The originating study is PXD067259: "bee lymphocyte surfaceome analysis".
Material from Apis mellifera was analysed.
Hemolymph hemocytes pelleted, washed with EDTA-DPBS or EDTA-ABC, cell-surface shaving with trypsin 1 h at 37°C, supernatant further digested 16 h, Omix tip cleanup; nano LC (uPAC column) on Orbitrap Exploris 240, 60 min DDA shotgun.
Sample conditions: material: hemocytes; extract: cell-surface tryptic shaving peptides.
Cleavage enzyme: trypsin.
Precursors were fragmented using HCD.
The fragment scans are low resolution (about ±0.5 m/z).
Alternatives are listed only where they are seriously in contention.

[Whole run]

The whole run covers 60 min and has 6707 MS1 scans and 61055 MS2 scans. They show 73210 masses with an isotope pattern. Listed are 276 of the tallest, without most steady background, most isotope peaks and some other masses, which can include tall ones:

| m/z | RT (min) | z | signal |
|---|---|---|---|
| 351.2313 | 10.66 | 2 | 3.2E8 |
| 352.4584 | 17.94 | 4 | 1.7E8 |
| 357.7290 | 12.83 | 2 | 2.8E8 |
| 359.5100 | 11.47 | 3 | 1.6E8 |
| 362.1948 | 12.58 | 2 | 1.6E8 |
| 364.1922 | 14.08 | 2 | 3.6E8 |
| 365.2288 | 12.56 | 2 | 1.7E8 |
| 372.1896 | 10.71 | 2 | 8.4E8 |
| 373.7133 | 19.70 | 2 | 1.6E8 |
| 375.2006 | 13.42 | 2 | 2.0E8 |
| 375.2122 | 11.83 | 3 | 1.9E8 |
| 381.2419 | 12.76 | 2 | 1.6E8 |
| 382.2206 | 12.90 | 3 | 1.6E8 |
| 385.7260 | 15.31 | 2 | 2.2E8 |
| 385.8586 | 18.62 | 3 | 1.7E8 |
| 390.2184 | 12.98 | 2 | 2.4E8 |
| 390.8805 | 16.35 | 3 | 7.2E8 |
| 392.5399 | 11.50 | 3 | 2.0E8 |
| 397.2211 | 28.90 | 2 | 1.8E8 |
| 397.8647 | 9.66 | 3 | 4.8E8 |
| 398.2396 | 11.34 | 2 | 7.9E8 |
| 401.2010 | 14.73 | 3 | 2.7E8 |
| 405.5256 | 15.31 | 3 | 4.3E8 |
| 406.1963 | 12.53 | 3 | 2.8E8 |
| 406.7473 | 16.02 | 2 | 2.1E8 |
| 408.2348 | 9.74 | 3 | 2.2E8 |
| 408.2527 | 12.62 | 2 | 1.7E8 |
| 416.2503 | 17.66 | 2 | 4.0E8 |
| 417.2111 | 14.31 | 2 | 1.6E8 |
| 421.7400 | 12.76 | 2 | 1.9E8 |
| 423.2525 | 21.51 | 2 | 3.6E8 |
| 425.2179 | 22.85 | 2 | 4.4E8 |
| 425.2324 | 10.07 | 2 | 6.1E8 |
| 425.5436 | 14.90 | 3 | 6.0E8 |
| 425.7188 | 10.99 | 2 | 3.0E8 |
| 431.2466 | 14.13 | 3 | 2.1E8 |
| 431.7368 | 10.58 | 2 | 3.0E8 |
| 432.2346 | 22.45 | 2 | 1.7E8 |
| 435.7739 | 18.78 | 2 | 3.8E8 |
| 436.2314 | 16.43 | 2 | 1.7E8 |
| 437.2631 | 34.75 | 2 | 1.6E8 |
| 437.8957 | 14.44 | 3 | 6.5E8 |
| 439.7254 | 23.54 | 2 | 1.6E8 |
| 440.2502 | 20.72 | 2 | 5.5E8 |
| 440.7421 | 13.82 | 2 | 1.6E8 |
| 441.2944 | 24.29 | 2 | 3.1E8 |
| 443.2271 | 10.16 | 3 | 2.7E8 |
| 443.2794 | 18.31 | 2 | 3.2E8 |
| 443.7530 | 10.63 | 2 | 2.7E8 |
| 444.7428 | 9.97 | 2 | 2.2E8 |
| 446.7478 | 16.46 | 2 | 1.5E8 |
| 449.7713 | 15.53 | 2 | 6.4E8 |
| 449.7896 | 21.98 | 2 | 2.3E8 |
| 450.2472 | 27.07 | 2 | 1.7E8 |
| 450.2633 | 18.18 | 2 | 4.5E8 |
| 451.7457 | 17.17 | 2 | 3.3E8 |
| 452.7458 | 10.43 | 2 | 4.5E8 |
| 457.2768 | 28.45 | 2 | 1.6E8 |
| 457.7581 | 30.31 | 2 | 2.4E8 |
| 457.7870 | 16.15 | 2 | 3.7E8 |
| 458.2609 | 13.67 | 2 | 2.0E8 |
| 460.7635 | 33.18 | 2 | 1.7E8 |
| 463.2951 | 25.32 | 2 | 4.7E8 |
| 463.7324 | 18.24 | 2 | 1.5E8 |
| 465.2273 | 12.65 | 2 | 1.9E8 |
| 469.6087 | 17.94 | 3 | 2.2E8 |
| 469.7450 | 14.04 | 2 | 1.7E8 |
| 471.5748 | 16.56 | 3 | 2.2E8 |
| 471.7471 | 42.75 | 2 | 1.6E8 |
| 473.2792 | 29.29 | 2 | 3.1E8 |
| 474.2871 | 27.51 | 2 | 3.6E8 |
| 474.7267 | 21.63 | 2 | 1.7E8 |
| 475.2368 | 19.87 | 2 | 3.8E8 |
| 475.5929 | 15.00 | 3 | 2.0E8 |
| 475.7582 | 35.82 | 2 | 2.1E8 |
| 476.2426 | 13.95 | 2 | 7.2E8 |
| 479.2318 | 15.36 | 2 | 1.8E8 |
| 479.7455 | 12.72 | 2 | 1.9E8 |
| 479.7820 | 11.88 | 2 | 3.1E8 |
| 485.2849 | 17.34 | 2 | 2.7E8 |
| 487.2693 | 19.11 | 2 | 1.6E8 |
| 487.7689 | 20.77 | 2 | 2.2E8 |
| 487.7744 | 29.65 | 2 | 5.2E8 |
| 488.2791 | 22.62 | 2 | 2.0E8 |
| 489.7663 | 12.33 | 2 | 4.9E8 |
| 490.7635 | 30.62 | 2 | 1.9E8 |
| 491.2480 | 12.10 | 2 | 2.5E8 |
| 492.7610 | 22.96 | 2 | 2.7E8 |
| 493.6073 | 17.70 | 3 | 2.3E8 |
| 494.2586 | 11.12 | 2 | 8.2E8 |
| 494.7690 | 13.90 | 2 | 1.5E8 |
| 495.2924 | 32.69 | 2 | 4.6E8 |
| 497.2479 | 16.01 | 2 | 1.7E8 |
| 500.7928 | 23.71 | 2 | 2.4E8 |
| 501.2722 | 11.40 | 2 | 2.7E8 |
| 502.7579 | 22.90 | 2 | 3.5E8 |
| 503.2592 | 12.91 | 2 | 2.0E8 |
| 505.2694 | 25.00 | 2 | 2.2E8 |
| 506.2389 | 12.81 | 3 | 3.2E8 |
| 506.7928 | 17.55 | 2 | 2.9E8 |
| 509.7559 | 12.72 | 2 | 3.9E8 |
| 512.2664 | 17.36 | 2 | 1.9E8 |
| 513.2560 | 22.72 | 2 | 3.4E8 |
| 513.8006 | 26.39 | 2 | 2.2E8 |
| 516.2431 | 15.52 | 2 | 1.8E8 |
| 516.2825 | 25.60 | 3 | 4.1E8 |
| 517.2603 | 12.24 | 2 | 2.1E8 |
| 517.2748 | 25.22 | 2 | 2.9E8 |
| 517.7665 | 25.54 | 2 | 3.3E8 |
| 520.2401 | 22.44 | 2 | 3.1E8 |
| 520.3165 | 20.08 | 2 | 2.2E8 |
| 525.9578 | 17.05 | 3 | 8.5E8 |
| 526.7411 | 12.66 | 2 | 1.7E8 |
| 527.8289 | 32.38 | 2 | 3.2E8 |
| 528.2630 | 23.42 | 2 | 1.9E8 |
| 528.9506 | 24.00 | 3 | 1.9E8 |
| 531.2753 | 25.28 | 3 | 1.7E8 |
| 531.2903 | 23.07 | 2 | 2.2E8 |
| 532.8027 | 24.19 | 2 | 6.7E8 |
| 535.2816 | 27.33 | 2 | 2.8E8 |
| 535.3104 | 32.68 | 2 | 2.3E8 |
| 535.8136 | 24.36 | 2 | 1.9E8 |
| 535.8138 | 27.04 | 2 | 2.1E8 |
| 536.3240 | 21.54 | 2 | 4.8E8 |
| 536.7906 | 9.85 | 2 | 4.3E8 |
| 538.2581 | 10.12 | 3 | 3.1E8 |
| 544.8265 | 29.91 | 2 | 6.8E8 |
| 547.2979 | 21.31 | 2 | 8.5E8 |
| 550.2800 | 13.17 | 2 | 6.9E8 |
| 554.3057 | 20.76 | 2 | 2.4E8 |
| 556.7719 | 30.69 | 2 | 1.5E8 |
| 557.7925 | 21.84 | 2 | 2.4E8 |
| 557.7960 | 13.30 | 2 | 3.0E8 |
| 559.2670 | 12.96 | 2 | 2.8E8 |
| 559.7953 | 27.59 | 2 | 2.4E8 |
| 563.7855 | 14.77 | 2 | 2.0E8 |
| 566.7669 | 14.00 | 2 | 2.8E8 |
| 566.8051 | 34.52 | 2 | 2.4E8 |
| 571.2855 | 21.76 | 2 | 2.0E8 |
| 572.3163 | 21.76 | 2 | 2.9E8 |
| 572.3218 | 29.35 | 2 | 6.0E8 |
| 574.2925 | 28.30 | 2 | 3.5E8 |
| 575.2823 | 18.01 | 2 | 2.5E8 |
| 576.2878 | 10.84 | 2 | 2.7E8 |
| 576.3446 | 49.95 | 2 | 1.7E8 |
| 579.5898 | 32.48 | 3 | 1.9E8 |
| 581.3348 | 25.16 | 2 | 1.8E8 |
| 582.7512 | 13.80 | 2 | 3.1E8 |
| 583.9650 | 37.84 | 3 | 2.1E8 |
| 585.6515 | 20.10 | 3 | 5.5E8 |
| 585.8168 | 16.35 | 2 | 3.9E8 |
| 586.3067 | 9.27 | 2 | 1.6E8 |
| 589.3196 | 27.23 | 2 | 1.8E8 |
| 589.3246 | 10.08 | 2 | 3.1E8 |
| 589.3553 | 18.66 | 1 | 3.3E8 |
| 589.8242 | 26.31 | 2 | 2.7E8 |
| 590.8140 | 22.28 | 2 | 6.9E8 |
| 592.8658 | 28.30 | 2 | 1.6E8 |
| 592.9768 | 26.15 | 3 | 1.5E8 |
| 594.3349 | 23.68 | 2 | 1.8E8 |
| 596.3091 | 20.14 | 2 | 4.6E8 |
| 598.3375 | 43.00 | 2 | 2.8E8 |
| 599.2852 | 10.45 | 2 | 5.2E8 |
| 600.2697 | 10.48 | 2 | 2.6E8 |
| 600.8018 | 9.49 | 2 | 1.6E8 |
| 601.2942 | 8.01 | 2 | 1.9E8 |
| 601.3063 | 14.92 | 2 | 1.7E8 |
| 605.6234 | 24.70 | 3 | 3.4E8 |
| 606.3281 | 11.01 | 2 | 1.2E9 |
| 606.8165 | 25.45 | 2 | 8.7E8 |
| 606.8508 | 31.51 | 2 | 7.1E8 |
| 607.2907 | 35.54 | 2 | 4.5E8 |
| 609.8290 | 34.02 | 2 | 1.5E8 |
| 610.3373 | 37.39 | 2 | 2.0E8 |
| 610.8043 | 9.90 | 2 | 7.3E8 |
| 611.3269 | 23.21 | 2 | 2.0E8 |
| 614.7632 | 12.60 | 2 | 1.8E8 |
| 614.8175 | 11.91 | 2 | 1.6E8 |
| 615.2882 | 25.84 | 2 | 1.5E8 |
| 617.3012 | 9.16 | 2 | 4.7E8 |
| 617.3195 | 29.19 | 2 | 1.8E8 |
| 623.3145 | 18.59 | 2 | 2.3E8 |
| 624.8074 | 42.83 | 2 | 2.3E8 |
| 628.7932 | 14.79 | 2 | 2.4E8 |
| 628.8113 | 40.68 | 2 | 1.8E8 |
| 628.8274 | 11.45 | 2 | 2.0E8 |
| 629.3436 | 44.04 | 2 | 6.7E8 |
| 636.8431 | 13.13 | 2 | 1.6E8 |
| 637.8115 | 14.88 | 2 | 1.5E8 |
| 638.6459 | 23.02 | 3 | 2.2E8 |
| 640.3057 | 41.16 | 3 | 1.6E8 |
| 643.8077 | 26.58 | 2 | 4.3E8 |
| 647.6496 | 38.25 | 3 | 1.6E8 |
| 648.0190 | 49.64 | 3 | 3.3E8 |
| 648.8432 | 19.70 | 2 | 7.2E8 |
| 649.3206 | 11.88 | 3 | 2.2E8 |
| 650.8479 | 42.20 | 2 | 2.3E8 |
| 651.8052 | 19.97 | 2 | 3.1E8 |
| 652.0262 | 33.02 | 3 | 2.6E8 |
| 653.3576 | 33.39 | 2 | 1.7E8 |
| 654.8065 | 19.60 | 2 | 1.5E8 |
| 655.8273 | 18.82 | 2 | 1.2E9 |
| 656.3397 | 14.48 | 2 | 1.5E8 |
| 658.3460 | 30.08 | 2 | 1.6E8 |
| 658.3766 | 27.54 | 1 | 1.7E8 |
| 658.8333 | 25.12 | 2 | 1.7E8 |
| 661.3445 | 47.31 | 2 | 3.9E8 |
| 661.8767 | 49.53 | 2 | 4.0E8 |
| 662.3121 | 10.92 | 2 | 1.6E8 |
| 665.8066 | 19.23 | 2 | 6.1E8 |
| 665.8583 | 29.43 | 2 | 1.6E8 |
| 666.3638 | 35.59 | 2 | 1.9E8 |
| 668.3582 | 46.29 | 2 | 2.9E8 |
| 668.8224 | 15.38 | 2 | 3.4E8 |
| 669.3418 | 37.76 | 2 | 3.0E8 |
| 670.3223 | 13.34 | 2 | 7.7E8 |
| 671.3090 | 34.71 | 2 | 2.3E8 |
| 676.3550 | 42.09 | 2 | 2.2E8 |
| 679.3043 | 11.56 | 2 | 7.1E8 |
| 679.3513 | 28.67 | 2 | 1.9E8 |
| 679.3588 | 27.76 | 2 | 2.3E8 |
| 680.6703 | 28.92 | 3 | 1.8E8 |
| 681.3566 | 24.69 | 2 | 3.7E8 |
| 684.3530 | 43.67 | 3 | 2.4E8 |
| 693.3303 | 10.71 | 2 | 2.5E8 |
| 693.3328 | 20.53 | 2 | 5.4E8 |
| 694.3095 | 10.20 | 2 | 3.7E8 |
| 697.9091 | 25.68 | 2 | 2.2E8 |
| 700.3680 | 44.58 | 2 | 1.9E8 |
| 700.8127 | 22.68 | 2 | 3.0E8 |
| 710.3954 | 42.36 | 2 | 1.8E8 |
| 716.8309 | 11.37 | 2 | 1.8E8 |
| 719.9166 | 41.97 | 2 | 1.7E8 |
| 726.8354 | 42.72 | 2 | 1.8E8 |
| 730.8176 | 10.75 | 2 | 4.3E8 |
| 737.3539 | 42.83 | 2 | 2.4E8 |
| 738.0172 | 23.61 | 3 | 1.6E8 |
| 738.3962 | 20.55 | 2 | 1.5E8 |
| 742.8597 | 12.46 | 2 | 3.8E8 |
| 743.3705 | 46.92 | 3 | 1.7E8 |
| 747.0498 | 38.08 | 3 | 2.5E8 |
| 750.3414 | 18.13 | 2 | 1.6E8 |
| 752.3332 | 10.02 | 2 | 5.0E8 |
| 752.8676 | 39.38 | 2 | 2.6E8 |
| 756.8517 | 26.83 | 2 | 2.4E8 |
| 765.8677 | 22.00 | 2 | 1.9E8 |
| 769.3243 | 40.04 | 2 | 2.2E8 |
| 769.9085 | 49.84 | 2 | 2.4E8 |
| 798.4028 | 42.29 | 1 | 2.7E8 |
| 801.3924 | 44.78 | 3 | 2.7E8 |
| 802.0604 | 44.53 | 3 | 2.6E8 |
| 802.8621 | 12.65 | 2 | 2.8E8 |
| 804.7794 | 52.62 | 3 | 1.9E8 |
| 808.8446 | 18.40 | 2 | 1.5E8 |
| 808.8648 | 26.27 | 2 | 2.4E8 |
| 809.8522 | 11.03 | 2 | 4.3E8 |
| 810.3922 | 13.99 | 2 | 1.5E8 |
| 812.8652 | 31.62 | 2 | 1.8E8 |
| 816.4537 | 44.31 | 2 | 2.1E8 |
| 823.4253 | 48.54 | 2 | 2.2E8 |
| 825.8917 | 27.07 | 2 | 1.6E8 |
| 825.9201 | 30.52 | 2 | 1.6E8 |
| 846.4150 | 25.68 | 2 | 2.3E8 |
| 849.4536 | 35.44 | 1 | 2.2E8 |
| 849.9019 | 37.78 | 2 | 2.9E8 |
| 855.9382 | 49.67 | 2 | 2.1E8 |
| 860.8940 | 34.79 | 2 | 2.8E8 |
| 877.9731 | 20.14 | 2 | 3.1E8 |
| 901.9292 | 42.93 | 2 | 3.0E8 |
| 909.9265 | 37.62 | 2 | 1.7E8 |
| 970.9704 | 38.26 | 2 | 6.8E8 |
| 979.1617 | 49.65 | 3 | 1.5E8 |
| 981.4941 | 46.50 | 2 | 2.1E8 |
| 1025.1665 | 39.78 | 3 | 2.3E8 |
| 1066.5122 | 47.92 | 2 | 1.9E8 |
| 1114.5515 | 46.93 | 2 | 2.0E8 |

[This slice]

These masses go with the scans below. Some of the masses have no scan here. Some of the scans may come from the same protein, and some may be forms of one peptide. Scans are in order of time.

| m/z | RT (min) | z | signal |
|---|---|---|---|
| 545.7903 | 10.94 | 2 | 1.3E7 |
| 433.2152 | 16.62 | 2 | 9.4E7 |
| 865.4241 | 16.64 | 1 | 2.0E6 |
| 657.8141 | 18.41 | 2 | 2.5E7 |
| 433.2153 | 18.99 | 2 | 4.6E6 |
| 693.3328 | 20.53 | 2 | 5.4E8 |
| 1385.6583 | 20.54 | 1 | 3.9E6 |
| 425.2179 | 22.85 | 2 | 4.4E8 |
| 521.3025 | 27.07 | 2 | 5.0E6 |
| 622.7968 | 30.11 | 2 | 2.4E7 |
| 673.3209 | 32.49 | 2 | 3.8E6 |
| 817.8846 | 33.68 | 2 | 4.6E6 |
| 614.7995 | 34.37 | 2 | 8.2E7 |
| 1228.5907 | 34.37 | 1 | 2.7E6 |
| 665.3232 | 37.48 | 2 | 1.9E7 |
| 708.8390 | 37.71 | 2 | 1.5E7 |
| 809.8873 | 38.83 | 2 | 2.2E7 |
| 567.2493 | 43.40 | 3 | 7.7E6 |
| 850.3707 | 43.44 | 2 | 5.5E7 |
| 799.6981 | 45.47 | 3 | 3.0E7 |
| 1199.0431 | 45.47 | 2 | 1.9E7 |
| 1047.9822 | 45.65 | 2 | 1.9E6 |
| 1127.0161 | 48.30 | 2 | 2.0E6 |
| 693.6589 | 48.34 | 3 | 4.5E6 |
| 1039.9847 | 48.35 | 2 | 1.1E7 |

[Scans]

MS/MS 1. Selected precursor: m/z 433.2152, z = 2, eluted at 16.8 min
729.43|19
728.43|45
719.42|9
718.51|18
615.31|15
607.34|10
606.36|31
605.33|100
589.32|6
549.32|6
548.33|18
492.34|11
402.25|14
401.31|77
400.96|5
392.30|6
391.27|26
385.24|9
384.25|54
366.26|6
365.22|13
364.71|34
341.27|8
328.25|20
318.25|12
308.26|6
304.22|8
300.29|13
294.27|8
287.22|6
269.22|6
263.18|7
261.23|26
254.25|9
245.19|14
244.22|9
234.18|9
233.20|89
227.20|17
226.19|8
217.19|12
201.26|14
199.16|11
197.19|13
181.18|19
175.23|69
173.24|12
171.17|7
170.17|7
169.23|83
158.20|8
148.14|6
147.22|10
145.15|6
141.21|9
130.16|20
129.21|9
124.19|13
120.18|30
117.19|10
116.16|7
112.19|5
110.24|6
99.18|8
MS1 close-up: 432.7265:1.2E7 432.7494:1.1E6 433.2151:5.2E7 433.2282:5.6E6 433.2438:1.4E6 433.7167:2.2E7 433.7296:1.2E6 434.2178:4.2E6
Assignments:
- 175.23: y1
- 304.22: y2
- 401.31: y3
- 548.33: y4
- 605.33: y5
- 718.51: y6
- 261.23: b2
- 318.25: b3
- 158.20: y1-NH3
- 287.22: y2-NH3
- 384.25: y3-NH3
- 300.29: b3-H2O
- 233.20: a2
- 385.24: y3-NH3 M+1
- 402.25: y3 M+1
- 549.32: y4 M+1
- 606.36: y5 M+1
- 719.42: y6 M+1
Top candidate: M[+15.9949]LGFPER - almost certain, 98%

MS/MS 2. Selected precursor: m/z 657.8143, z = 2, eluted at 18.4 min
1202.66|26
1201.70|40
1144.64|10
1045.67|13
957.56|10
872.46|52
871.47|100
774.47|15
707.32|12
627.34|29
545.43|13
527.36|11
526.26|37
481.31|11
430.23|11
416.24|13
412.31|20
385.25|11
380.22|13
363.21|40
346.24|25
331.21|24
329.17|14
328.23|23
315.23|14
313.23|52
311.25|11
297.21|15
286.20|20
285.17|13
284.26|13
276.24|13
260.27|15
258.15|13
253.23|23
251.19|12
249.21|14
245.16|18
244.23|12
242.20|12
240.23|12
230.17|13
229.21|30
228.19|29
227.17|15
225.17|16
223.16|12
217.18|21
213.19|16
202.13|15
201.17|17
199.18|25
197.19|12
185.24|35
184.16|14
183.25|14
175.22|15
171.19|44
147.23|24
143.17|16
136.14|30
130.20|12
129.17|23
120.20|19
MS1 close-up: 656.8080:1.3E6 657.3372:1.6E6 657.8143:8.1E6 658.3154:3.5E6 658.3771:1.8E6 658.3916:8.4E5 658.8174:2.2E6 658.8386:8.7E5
Assignments:
- 147.23: y1
- 276.24: y2
- 363.21: y3
- 526.26: y4
- 627.34: y5
- 774.47: y6
- 871.47: y7
- 1144.64: y10
- 1201.70: y11
- 171.19: b2
- 228.19: b3
- 315.23: b4
- 129.17: y1-H2O
- 258.15: y2-H2O
- 346.24: y3-NH3
- 297.21: b4-H2O
- 143.17: a2
- 416.24: a5
- 120.20: imm. F
- 136.14: imm. Y
- 527.36: y4 M+1
- 872.46: y7 M+1
- 1202.66: y11 M+1
Top candidate: IGGSEPFTYSEK - almost certain, 99%

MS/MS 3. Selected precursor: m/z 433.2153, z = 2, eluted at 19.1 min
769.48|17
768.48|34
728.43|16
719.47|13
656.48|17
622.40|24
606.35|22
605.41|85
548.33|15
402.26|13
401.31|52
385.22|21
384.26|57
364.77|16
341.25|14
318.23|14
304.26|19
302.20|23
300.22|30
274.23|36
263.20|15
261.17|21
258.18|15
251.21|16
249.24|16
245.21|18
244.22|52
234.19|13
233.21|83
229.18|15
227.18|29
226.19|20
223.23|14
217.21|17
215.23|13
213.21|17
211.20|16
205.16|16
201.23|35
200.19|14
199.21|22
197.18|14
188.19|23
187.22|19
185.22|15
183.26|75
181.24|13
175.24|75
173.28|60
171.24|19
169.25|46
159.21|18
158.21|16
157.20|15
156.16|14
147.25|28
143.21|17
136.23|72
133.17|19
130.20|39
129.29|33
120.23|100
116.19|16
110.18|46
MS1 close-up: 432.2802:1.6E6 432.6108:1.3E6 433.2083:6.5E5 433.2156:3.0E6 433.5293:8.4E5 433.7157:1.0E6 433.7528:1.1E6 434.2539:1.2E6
The same precursor as scan 1, but 2 min later. Shared peaks include that scan's b2, b3, y1, y2, y3, y4 and y5.
Assignments:
- 175.24: y1
- 304.26: y2
- 401.31: y3
- 548.33: y4
- 605.41: y5
- 261.17: b2
- 318.23: b3
- 157.20: y1-H2O
- 158.21: y1-NH3
- 300.22: b3-H2O
- 233.21: a2
- 120.23: imm. F
- 402.26: y3 M+1
- 606.35: y5 M+1
Top candidate: M[+15.9949]LGFPER - highly likely, 85%

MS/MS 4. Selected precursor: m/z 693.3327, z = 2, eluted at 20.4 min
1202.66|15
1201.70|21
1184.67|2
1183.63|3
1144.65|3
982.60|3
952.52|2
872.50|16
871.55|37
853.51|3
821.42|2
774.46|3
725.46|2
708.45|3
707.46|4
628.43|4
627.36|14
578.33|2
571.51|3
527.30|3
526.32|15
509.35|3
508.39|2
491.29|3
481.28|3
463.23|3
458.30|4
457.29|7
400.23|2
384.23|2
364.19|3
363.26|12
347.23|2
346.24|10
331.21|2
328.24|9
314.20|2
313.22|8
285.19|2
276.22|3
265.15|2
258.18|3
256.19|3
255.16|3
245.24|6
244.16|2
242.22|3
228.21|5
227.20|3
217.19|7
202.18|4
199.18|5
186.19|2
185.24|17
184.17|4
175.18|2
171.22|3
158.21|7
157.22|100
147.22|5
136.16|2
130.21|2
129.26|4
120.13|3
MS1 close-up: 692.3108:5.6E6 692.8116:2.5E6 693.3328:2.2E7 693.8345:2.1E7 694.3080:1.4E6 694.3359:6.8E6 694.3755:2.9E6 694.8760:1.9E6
Against scan 2, the neutral mass is about 71.04 Da heavier. Recurring here: scan 2's y2, y3, y4, y5, y6, y7, y10 and y11. Moved by the same mass: scan 2's b2 to 242.22 (b3 here).
Assignments:
- 147.22: y1
- 276.22: y2
- 363.26: y3
- 526.32: y4
- 627.36: y5
- 774.46: y6
- 871.55: y7
- 1144.65: y10
- 1201.70: y11
- 185.24: b2
- 242.22: b3
- 129.26: y1-H2O
- 346.24: y3-NH3
- 508.39: y4-H2O
- 509.35: y4-NH3
- 853.51: y7-H2O
- 982.60: y8-H2O
- 1183.63: y11-H2O
- 157.22: a2
- 120.13: imm. F
- 136.16: imm. Y
- 364.19: y3 M+1
- 527.30: y4 M+1
- 628.43: y5 M+1
- 872.50: y7 M+1
- 1202.66: y11 M+1
Top candidate: AIGGSEPFTYSEK - almost certain, 99%

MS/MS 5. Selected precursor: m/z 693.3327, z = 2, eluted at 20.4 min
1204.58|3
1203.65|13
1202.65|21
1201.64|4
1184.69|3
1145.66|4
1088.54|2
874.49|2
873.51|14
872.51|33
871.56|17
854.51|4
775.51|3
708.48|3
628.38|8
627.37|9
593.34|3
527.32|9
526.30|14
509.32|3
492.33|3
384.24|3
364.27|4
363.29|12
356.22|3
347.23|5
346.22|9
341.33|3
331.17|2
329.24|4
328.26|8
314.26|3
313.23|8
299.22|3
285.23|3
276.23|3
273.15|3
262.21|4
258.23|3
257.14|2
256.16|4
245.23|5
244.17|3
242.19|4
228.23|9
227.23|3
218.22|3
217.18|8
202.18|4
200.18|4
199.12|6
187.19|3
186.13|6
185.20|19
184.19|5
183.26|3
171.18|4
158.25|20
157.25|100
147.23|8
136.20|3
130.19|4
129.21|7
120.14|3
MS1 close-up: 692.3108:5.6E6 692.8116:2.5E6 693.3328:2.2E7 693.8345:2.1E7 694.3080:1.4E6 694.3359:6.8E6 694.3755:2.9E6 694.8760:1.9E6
The same precursor as scan 4 and at about the same time. Shared peaks include scan 4's b3, y1, y2, y3, y4, y5, y7 and y11.
Assignments:
- 147.23: y1
- 276.23: y2
- 363.29: y3
- 526.30: y4
- 627.37: y5
- 871.56: y7
- 1201.64: y11
- 185.20: b2
- 242.19: b3
- 299.22: b4
- 129.21: y1-H2O
- 258.23: y2-H2O
- 346.22: y3-NH3
- 509.32: y4-NH3
- 854.51: y7-NH3
- 157.25: a2
- 120.14: imm. F
- 136.20: imm. Y
- 364.27: y3 M+1
Top candidate: AIGGSEPFTYSEK - almost certain, 99%

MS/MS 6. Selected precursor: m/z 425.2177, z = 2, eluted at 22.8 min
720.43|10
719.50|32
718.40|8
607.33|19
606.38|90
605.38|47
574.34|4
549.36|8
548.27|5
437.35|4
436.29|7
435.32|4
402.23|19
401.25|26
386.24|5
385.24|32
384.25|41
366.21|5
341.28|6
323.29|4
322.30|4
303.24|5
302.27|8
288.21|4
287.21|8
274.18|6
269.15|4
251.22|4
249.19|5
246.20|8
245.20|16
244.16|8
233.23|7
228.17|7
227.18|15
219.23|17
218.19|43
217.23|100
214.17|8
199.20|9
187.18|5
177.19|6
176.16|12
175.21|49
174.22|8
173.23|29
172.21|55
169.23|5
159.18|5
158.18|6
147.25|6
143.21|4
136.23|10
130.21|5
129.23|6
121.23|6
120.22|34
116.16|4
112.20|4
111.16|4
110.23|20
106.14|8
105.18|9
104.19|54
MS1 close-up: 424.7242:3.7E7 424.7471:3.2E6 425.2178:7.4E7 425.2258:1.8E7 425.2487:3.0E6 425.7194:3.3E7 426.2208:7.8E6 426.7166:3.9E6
Compared with scan 1, the neutral mass is about 16.00 Da lighter. The peaks in common include scan 1's y1, y3, y4, y5 and y6. Shifted by that mass: scan 1's b2 to 245.20, b3 to 302.27.
Assignments:
- 175.21: y1
- 401.25: y3
- 548.27: y4
- 605.38: y5
- 718.40: y6
- 245.20: b2
- 302.27: b3
- 158.18: y1-NH3
- 287.21: y2-NH3
- 227.18: b2-H2O
- 217.23: a2
- 274.18: a3
- 120.22: imm. F
Top candidate: MLGFPER - more likely than not, 75%

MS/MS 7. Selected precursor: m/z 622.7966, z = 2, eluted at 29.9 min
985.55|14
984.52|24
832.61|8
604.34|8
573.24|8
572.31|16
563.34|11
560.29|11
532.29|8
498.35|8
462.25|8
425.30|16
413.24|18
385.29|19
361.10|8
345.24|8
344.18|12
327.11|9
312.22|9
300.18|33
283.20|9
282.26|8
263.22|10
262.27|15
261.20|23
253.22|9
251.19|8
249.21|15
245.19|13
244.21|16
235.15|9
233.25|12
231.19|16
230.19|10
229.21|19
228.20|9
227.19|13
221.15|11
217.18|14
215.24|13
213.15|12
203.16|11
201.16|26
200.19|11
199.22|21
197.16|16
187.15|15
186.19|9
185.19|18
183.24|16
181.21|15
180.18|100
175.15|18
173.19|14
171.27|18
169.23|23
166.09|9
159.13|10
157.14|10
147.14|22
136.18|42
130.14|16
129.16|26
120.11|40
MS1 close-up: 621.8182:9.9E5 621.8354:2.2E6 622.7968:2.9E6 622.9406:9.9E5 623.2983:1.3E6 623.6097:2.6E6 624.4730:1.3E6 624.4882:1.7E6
Assignments:
- 147.14: y1
- 425.30: y3
- 572.31: y4
- 984.52: y8
- 261.20: b2
- 560.29: b5
- 129.16: y1-H2O
- 244.21: y2-H2O
- 233.25: a2
- 120.11: imm. F
- 136.18: imm. Y
- 985.55: y8 M+1
Top candidate: IM[+15.9949]PSDIFYDK - almost certain, 99%

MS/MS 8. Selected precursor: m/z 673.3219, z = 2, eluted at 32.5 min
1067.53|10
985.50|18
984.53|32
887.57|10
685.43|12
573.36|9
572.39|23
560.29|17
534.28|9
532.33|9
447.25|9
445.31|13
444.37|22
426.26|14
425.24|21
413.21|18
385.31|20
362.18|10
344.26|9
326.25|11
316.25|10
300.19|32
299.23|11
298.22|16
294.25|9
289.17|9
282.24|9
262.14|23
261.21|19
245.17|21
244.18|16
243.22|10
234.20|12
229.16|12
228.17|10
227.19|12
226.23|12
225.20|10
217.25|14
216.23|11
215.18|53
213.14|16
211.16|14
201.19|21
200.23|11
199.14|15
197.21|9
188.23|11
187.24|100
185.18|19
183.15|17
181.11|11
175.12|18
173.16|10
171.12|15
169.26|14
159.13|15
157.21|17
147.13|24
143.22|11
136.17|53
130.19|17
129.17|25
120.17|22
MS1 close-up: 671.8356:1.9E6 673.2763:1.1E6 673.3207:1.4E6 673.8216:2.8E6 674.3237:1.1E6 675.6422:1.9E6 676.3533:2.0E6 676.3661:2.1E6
Compared with scan 7, this peptide measures about 101.05 Da heavier. Recurring here: scan 7's y1, y3, y4 and y8. Moved by the same mass: scan 7's b2 to 362.18 (b3 here).
Assignments:
- 147.13: y1
- 262.14: y2
- 425.24: y3
- 572.39: y4
- 685.43: y5
- 887.57: y7
- 444.37: y7++
- 984.53: y8
- 215.18: b2
- 362.18: b3
- 129.17: y1-H2O
- 244.18: y2-H2O
- 245.17: y2-NH3
- 197.21: b2-H2O
- 344.26: b3-H2O
- 187.24: a2
- 120.17: imm. F
- 136.17: imm. Y
- 573.36: y4 M+1
- 985.50: y8 M+1
Top candidate: TIM[+15.9949]PSDIFYDK - almost certain, 99%

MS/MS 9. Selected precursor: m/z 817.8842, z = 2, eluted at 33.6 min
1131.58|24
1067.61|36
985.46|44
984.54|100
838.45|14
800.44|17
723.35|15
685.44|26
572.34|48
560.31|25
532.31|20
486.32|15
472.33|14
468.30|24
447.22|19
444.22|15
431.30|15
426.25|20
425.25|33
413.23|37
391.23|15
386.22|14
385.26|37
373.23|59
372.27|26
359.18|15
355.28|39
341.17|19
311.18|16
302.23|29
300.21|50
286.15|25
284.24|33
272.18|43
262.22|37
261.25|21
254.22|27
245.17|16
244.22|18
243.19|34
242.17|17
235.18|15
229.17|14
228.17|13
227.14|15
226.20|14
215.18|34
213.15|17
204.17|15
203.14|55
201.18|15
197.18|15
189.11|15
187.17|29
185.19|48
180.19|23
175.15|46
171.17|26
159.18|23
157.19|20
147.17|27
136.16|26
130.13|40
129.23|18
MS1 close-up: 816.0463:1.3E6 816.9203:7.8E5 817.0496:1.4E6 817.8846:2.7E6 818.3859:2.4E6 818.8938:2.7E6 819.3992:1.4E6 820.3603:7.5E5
Relative to scan 8, the neutral mass is about 289.12 Da heavier. Shared peaks include that scan's y1, y3, y4, y5, y7++ and y8.
Assignments:
- 147.17: y1
- 425.25: y3
- 572.34: y4
- 685.44: y5
- 800.44: y6
- 444.22: y7++
- 984.54: y8
- 1131.58: y9
- 203.14: b2
- 391.23: b4
- 129.23: y1-H2O
- 130.13: y1-NH3
- 185.19: b2-H2O
- 272.18: b3-H2O
- 373.23: b4-H2O
- 486.32: b5-H2O
- 175.15: a2
- 262.22: y2 or a3
- 136.16: imm. Y
- 985.46: y8 M+1
Top candidate: TTSTIM[+15.9949]PSDIFYDK - almost certain, 99%

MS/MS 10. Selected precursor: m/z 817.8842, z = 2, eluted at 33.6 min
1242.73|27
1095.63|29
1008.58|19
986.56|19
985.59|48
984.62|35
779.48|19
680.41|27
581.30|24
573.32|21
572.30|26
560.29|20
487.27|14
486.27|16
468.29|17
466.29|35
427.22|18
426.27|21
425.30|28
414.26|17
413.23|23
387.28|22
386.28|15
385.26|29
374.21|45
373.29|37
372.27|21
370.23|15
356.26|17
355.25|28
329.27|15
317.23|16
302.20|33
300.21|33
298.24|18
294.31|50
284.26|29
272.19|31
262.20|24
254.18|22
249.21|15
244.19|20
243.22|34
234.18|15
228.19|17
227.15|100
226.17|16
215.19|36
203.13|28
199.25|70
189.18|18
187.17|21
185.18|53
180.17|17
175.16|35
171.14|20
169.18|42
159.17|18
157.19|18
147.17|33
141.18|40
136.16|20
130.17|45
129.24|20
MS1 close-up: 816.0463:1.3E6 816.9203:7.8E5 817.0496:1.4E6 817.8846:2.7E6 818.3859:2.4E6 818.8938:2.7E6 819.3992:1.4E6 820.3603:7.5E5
Same precursor as scan 9 and at about the same time. The peaks in common include scan 9's b2, y1, y3, y4 and y8.
Assignments:
- 147.17: y1
- 425.30: y3
- 572.30: y4
- 984.62: y8
- 203.13: b2
- 129.24: y1-H2O
- 185.18: b2-H2O
- 272.19: b3-H2O
- 373.29: b4-H2O
- 486.27: b5-H2O
- 175.16: a2
- 262.20: y2 or a3
- 136.16: imm. Y
Top candidate: TTSTIM[+15.9949]PSDIFYDK - highly likely, 90%

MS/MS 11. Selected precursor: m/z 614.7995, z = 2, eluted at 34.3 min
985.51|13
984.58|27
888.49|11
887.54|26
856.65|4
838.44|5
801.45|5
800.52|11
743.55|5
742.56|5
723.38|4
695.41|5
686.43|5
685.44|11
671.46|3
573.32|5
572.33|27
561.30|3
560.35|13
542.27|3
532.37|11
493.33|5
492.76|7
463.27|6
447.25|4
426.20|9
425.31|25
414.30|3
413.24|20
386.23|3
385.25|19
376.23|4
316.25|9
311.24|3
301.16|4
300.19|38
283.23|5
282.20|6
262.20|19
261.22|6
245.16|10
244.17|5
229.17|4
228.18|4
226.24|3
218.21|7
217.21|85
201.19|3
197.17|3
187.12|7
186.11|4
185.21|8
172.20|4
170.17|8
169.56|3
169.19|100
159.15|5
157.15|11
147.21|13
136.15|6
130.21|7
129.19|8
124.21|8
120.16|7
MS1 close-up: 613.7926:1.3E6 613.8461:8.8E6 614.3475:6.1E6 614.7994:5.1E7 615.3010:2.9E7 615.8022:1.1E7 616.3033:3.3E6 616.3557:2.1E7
Relative to scan 7, the neutral mass is about 15.99 Da lighter. Recurring here: that scan's y1, y3, y4 and y8.
Assignments:
- 147.21: y1
- 262.20: y2
- 425.31: y3
- 572.33: y4
- 685.44: y5
- 800.52: y6
- 887.54: y7
- 984.58: y8
- 129.19: y1-H2O
- 244.17: y2-H2O
- 217.21: a2
- 245.16: b2 or y2-NH3
- 120.16: imm. F
- 136.15: imm. Y
- 426.20: y3 M+1
- 573.32: y4 M+1
- 686.43: y5 M+1
- 801.45: y6 M+1
- 888.49: y7 M+1
- 985.51: y8 M+1
Top candidate: IMPSDIFYDK - almost certain, 99%

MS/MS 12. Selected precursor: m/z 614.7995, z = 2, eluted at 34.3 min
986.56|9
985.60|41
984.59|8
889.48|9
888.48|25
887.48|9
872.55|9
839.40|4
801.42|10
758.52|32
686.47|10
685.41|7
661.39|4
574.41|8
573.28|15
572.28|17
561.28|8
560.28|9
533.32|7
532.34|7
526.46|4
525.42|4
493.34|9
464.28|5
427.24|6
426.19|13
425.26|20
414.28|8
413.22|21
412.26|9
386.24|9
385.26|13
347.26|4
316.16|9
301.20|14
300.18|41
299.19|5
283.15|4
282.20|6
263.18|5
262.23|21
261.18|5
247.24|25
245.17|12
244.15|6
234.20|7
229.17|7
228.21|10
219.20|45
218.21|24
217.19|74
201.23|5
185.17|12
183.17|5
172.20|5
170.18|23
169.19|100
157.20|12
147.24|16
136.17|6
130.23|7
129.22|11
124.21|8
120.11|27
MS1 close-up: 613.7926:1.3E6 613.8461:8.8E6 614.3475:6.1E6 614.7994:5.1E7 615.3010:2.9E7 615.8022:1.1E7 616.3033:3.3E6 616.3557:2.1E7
Same precursor as scan 11 and at about the same time. The peaks in common include scan 11's y1, y2, y3, y4, y5, y7 and y8.
Assignments:
- 147.24: y1
- 262.23: y2
- 425.26: y3
- 572.28: y4
- 685.41: y5
- 887.48: y7
- 984.59: y8
- 245.17: b2
- 129.22: y1-H2O
- 244.15: y2-H2O
- 228.21: b2-NH3
- 412.26: b4-NH3
- 217.19: a2
- 120.11: imm. F
- 136.17: imm. Y
Top candidate: IMPSDIFYDK - almost certain, 99%

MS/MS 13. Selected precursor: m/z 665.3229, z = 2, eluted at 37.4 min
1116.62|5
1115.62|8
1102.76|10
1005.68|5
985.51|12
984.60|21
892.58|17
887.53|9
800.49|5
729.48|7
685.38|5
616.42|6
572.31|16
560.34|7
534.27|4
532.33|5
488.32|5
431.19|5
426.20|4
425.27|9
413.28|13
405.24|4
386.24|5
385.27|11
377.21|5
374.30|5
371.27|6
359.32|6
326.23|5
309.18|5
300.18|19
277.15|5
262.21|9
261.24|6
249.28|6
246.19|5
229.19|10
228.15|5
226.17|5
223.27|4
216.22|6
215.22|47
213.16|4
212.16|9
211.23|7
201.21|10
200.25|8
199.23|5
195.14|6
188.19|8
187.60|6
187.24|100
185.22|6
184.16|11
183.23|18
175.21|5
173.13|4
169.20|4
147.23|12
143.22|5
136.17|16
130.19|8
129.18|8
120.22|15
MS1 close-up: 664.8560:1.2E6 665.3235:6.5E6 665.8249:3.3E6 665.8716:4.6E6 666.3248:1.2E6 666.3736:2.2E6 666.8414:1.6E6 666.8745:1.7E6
Compared with scan 8, this peptide measures about 16.00 Da lighter. Shared peaks include scan 8's b2, y1, y2, y4, y5, y7 and y8.
Assignments:
- 147.23: y1
- 262.21: y2
- 572.31: y4
- 685.38: y5
- 800.49: y6
- 887.53: y7
- 984.60: y8
- 1115.62: y9
- 215.22: b2
- 129.18: y1-H2O
- 187.24: a2
- 425.27: y3 or b4-H2O
- 120.22: imm. F
- 136.17: imm. Y
- 985.51: y8 M+1
- 1116.62: y9 M+1
Top candidate: TIMPSDIFYDK - almost certain, 99%

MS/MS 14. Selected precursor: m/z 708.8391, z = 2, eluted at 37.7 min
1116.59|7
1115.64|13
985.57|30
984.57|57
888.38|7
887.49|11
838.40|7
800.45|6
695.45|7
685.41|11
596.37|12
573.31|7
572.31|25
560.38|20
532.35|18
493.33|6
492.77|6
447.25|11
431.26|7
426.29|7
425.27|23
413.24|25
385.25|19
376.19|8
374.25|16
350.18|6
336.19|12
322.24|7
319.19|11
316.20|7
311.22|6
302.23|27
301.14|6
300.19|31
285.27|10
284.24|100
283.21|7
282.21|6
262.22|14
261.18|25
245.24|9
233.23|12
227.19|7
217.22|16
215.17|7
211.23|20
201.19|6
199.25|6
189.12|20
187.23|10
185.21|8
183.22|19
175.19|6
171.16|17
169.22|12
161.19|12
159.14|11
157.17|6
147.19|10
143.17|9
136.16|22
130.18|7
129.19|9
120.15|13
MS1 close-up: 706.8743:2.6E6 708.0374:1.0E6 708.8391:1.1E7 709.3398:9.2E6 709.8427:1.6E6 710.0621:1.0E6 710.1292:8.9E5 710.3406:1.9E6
Compared with scan 13, this peptide measures about 87.03 Da heavier. Recurring here: that scan's y1, y2, y4, y5, y6, y7, y8 and y9. Shifted by that mass: that scan's b2 to 302.23 (b3 here).
Assignments:
- 147.19: y1
- 262.22: y2
- 425.27: y3
- 572.31: y4
- 685.41: y5
- 800.45: y6
- 887.49: y7
- 984.57: y8
- 492.77: y8++
- 1115.64: y9
- 189.12: b2
- 302.23: b3
- 129.19: y1-H2O
- 245.24: y2-NH3
- 171.16: b2-H2O
- 284.24: b3-H2O
- 161.19: a2
- 120.15: imm. F
- 136.16: imm. Y
- 426.29: y3 M+1
- 573.31: y4 M+1
- 888.38: y7 M+1
- 985.57: y8 M+1
- 1116.59: y9 M+1
Top candidate: STIMPSDIFYDK - almost certain, 99%

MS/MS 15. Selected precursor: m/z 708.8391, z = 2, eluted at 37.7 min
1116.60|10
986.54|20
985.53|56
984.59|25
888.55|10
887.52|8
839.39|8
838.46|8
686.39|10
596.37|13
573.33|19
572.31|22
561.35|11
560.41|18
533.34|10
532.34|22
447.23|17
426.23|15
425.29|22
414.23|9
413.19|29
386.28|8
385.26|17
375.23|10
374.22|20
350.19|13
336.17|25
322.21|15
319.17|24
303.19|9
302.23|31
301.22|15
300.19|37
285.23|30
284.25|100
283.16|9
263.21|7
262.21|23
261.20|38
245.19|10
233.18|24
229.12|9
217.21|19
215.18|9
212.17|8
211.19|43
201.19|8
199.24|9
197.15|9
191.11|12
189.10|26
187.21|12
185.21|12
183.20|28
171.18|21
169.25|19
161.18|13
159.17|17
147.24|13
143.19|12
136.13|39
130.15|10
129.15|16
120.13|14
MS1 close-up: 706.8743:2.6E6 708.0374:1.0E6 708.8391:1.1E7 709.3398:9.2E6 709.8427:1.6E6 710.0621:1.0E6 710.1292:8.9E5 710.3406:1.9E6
The same precursor as scan 14 and at about the same time. Recurring here: that scan's b2, b3, y1, y2, y3, y4, y7 and y8.
Assignments:
- 147.24: y1
- 262.21: y2
- 425.29: y3
- 572.31: y4
- 887.52: y7
- 984.59: y8
- 189.10: b2
- 302.23: b3
- 129.15: y1-H2O
- 245.19: y2-NH3
- 171.18: b2-H2O
- 284.25: b3-H2O
- 161.18: a2
- 120.13: imm. F
- 136.13: imm. Y
Top candidate: STIMPSDIFYDK - almost certain, 99%

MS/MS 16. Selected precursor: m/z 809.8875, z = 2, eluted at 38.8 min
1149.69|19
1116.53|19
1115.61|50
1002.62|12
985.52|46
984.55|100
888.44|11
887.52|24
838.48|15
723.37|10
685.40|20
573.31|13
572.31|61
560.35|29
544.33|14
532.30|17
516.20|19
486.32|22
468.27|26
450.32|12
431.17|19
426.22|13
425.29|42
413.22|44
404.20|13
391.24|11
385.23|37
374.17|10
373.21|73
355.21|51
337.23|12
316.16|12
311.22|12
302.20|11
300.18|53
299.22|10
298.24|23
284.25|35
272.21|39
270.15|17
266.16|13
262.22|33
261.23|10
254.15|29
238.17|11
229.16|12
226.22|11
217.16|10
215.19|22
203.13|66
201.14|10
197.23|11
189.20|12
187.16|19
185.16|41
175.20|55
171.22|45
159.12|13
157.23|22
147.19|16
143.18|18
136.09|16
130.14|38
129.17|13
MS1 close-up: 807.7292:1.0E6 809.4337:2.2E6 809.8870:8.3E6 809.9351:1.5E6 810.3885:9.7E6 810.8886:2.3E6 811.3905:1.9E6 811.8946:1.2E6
Compared with scan 9, the neutral mass is about 15.99 Da lighter. Recurring here: scan 9's b2, b4, y1, y3, y4, y5 and y8. Shifted by that mass: scan 9's y9 to 1115.61.
Assignments:
- 147.19: y1
- 425.29: y3
- 572.31: y4
- 685.40: y5
- 887.52: y7
- 984.55: y8
- 1115.61: y9
- 203.13: b2
- 391.24: b4
- 129.17: y1-H2O
- 130.14: y1-NH3
- 185.16: b2-H2O
- 272.21: b3-H2O
- 373.21: b4-H2O
- 486.32: b5-H2O
- 175.20: a2
- 262.22: y2 or a3
- 136.09: imm. Y
- 374.17: b4-H2O M+1
- 426.22: y3 M+1
- 573.31: y4 M+1
- 888.44: y7 M+1
- 985.52: y8 M+1
- 1116.53: y9 M+1
Top candidate: TTSTIMPSDIFYDK - almost certain, 99%

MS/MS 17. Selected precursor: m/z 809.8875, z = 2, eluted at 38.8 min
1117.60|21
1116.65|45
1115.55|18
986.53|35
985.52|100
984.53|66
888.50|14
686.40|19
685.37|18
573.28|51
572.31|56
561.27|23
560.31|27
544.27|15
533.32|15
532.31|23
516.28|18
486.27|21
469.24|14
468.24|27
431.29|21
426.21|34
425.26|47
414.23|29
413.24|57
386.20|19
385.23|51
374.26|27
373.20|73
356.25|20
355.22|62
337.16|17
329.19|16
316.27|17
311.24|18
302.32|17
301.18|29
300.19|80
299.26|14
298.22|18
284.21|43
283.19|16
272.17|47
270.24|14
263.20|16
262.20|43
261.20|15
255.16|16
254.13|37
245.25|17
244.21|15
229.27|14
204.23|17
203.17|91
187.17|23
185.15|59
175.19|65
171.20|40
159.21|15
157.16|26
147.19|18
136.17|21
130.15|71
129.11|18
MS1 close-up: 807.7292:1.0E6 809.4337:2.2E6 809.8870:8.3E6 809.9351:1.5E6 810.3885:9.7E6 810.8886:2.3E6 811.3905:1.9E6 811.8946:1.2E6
Same precursor as scan 16 and at about the same time. Shared peaks include scan 16's b2, y1, y3, y4, y5, y8 and y9.
Assignments:
- 147.19: y1
- 425.26: y3
- 572.31: y4
- 685.37: y5
- 984.53: y8
- 1115.55: y9
- 203.17: b2
- 129.11: y1-H2O
- 130.15: y1-NH3
- 244.21: y2-H2O
- 245.25: y2-NH3
- 185.15: b2-H2O
- 272.17: b3-H2O
- 373.20: b4-H2O
- 486.27: b5-H2O
- 175.19: a2
- 262.20: y2 or a3
- 136.17: imm. Y
Top candidate: TTSTIMPSDIFYDK - almost certain, 99%

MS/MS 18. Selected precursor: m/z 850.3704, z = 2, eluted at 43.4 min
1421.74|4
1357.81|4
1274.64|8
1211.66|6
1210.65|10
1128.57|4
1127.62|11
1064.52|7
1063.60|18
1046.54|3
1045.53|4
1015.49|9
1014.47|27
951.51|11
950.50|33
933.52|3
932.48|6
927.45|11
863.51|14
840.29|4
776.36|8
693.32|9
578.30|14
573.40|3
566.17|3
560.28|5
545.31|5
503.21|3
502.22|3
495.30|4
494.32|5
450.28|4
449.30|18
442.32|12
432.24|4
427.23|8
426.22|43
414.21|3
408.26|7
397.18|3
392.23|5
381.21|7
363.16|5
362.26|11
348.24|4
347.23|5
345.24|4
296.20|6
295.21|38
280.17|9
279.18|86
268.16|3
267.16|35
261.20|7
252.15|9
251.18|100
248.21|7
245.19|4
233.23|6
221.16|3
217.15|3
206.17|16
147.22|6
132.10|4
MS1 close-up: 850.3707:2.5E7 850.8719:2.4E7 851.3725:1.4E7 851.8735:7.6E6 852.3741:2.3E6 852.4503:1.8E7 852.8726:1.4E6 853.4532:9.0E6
Assignments:
- 147.22: y1
- 248.21: y2
- 362.26: y3
- 449.30: y4
- 578.30: y5
- 693.32: y6
- 840.29: y7
- 927.45: y8
- 1014.47: y9
- 1127.62: y10
- 1274.64: y11
- 1421.74: y12
- 279.18: b2
- 426.22: b3
- 573.40: b4
- 345.24: y3-NH3
- 432.24: y4-NH3
- 560.28: y5-H2O
- 261.20: b2-H2O
- 408.26: b3-H2O
- 251.18: a2
- 545.31: a4
- 427.23: b3 M+1
- 450.28: y4 M+1
- 1015.49: y9 M+1
- 1128.57: y10 M+1
Top candidate: MFFFLSSM[+15.9949]DESNTK - almost certain, 99%

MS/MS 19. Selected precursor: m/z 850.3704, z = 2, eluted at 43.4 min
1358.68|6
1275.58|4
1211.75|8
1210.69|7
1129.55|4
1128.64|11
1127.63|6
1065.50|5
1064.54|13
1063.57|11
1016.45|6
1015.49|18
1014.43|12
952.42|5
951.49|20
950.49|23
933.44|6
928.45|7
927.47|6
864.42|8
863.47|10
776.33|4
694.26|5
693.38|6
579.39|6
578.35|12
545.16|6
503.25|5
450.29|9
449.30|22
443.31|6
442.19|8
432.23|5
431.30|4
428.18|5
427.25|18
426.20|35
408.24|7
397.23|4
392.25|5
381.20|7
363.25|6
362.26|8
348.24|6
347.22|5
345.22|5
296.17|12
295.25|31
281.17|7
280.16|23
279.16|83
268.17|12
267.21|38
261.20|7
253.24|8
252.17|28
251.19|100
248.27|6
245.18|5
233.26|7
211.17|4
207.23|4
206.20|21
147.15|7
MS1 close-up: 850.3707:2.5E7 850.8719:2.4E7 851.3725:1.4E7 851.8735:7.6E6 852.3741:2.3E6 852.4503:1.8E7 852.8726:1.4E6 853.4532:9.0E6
The same precursor as scan 18 and at about the same time. Recurring here: that scan's y2, y3, y4, y5, y6, y8, y9 and y10.
Assignments:
- 147.15: y1
- 248.27: y2
- 362.26: y3
- 449.30: y4
- 578.35: y5
- 693.38: y6
- 927.47: y8
- 1014.43: y9
- 1127.63: y10
- 279.16: b2
- 426.20: b3
- 345.22: y3-NH3
- 431.30: y4-H2O
- 432.23: y4-NH3
- 261.20: b2-H2O
- 408.24: b3-H2O
- 251.19: a2
- 450.29: y4 M+1
- 579.39: y5 M+1
Top candidate: MFFFLSSM[+15.9949]DESNTK - almost certain, 99%

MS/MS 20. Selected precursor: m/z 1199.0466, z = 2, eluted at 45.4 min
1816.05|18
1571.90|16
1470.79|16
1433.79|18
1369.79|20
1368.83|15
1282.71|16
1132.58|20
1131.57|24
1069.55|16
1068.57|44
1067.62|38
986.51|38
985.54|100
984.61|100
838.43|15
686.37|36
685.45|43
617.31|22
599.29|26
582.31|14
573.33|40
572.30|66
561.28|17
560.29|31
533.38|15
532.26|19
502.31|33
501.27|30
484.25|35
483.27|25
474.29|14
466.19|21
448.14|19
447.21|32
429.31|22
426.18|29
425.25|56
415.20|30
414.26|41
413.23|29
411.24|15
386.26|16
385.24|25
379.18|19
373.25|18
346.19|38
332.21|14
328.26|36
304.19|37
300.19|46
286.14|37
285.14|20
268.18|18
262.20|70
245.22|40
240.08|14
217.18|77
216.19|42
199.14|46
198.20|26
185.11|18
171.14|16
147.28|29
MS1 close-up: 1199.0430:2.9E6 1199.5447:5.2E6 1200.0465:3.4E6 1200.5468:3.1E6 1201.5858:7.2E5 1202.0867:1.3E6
Relative to scan 9, the neutral mass is about 762.32 Da heavier. Shared peaks include scan 9's y1, y3, y4, y5, y8 and y9.
Assignments:
- 147.28: y1
- 262.20: y2
- 425.25: y3
- 572.30: y4
- 685.45: y5
- 984.61: y8
- 1131.57: y9
- 216.19: b2
- 245.22: y2-NH3
- 198.20: b2-H2O
- 199.14: b2-NH3
- 285.14: b3-H2O
- 286.14: b3-NH3
- 414.26: b4-H2O
- 501.27: b5-H2O
- 502.31: b5-NH3
- 599.29: b6-NH3
- 1132.58: y9 M+1
Top candidate: QSSESPFTTSTIM[+15.9949]PSDIFYDK - highly likely, 90%

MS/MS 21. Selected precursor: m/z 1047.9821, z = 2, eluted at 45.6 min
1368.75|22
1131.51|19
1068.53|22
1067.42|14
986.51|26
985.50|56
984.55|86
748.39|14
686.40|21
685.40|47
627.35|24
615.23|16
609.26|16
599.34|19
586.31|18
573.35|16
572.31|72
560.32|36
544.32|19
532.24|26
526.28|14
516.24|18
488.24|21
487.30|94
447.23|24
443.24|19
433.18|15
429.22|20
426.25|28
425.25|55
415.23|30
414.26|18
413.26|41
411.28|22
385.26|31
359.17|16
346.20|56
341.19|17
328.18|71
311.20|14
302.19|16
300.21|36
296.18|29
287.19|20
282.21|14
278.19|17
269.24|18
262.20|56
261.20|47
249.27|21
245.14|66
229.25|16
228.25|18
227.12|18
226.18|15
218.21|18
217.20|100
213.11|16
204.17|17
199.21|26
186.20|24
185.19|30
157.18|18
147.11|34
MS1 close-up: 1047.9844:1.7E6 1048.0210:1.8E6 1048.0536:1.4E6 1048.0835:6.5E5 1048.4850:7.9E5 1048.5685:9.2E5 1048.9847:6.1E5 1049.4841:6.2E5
Compared with scan 20, this peptide measures about 302.13 Da lighter. The peaks in common include scan 20's y1, y2, y3, y4, y5, y8 and y9.
Assignments:
- 147.11: y1
- 262.20: y2
- 425.25: y3
- 572.31: y4
- 685.40: y5
- 984.55: y8
- 1131.51: y9
- 217.20: b2
- 245.14: y2-NH3
- 199.21: b2-H2O
- 296.18: b3-H2O
- 443.24: b4-H2O
- 544.32: b5-H2O
- 433.18: a4
- 573.35: y4 M+1
- 686.40: y5 M+1
- 985.50: y8 M+1
Top candidate: ESPFTTSTIM[+15.9949]PSDIFYDK - highly likely, 90%

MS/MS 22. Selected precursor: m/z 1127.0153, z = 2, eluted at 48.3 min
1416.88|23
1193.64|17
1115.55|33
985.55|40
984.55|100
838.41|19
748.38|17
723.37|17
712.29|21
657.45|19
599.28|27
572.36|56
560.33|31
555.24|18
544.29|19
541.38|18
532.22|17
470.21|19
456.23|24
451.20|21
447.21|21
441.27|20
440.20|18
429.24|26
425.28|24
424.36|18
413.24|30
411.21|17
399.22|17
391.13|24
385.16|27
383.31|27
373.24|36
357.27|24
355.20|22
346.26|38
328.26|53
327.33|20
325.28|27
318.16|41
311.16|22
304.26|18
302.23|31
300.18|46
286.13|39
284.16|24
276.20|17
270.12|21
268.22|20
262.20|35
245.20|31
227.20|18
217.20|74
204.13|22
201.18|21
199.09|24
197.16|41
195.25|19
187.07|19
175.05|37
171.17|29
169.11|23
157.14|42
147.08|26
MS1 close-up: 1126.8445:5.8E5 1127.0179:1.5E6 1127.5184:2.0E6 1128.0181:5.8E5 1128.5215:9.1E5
Relative to scan 16, this peptide measures about 634.26 Da heavier. The peaks in common include scan 16's y3, y4, y8 and y9.
Assignments:
- 262.20: y2
- 425.28: y3
- 572.36: y4
- 984.55: y8
- 1115.55: y9
- 175.05: b2
- 304.26: b3
- 391.13: b4
- 245.20: y2-NH3
- 555.24: y4-NH3
- 157.14: b2-H2O
- 286.13: b3-H2O
- 373.24: b4-H2O
- 470.21: b5-H2O
- 276.20: a3
- 147.08: a2 or y1
- 985.55: y8 M+1
Top candidate: SSESPFTTSTIMPSDIFYDK - almost certain, 99%

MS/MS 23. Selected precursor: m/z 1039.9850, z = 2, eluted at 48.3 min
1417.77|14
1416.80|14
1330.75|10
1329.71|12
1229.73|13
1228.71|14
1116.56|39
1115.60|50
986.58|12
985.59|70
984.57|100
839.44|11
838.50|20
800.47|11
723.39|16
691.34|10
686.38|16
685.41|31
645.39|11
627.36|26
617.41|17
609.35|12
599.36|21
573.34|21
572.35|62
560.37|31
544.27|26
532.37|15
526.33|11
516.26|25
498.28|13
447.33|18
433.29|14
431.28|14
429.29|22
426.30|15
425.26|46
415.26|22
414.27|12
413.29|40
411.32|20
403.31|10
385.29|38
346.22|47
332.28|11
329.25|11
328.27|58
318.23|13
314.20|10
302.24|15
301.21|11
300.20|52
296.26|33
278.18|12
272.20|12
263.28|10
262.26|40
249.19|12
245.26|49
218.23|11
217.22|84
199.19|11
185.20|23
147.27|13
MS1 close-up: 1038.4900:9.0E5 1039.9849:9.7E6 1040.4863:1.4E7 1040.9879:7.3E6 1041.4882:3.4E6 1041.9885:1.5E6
Compared with scan 21, this peptide measures about 15.99 Da lighter. The peaks in common include that scan's b2, y1, y2, y3, y4, y5 and y8. Shifted by that mass: that scan's y9 to 1115.60.
Assignments:
- 147.27: y1
- 262.26: y2
- 425.26: y3
- 572.35: y4
- 685.41: y5
- 800.47: y6
- 984.57: y8
- 1115.60: y9
- 1228.71: y10
- 1329.71: y11
- 1416.80: y12
- 217.22: b2
- 314.20: b3
- 199.19: b2-H2O
- 296.26: b3-H2O
- 544.27: b5-H2O
- 645.39: b6-H2O
- 433.29: a4
- 426.30: y3 M+1
- 573.34: y4 M+1
- 686.38: y5 M+1
- 985.59: y8 M+1
- 1116.56: y9 M+1
- 1229.73: y10 M+1
- 1330.75: y11 M+1
- 1417.77: y12 M+1
Top candidate: ESPFTTSTIMPSDIFYDK - almost certain, 99%

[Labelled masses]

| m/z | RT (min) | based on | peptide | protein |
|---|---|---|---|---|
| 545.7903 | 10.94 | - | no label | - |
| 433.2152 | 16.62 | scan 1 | M[+15.9949]LGFPER | Hex70c |
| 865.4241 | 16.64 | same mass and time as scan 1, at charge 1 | M[+15.9949]LGFPER | Hex70c |
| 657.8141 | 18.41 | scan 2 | IGGSEPFTYSEK | Hex70c |
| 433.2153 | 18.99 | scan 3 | M[+15.9949]LGFPER | Hex70c |
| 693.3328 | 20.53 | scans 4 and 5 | AIGGSEPFTYSEK | Hex70c |
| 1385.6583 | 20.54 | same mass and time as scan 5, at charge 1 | AIGGSEPFTYSEK | Hex70c |
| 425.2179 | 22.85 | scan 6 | MLGFPER (uncertain) | Hex70c, if the peptide is right |
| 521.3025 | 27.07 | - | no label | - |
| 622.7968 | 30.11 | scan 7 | IM[+15.9949]PSDIFYDK | Hex70c |
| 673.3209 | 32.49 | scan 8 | TIM[+15.9949]PSDIFYDK | Hex70c |
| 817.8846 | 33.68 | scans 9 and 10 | TTSTIM[+15.9949]PSDIFYDK | Hex70c |
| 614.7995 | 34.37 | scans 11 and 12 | IMPSDIFYDK | Hex70c |
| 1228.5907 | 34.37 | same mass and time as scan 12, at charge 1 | IMPSDIFYDK | Hex70c |
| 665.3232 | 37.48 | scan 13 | TIMPSDIFYDK | Hex70c |
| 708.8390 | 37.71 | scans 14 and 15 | STIMPSDIFYDK | Hex70c |
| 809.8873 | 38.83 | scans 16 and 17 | TTSTIMPSDIFYDK | Hex70c |
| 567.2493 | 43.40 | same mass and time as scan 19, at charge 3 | MFFFLSSM[+15.9949]DESNTK | Hex70c |
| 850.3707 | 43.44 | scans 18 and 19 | MFFFLSSM[+15.9949]DESNTK | Hex70c |
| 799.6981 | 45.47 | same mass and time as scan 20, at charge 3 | QSSESPFTTSTIM[+15.9949]PSDIFYDK | Hex70c |
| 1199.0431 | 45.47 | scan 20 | QSSESPFTTSTIM[+15.9949]PSDIFYDK | Hex70c |
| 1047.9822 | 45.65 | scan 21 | ESPFTTSTIM[+15.9949]PSDIFYDK | Hex70c |
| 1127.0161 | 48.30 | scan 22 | SSESPFTTSTIMPSDIFYDK | Hex70c |
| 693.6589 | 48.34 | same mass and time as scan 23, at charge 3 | ESPFTTSTIMPSDIFYDK | Hex70c |
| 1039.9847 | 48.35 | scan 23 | ESPFTTSTIMPSDIFYDK | Hex70c |

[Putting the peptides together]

- Scans 1, 2, 3, 4, 5, 7, 8, 9, 10, 11, 12, 13, 14, 15, 16, 17, 18, 19, 20, 21, 22 and 23: 11 peptides of Hexamerin 70c (Hex70c, A0A8U1C2Y4). These scans cover residues 562-582, 586-605 and 620-633 of its 686 residues. Scan 6 may belong here too.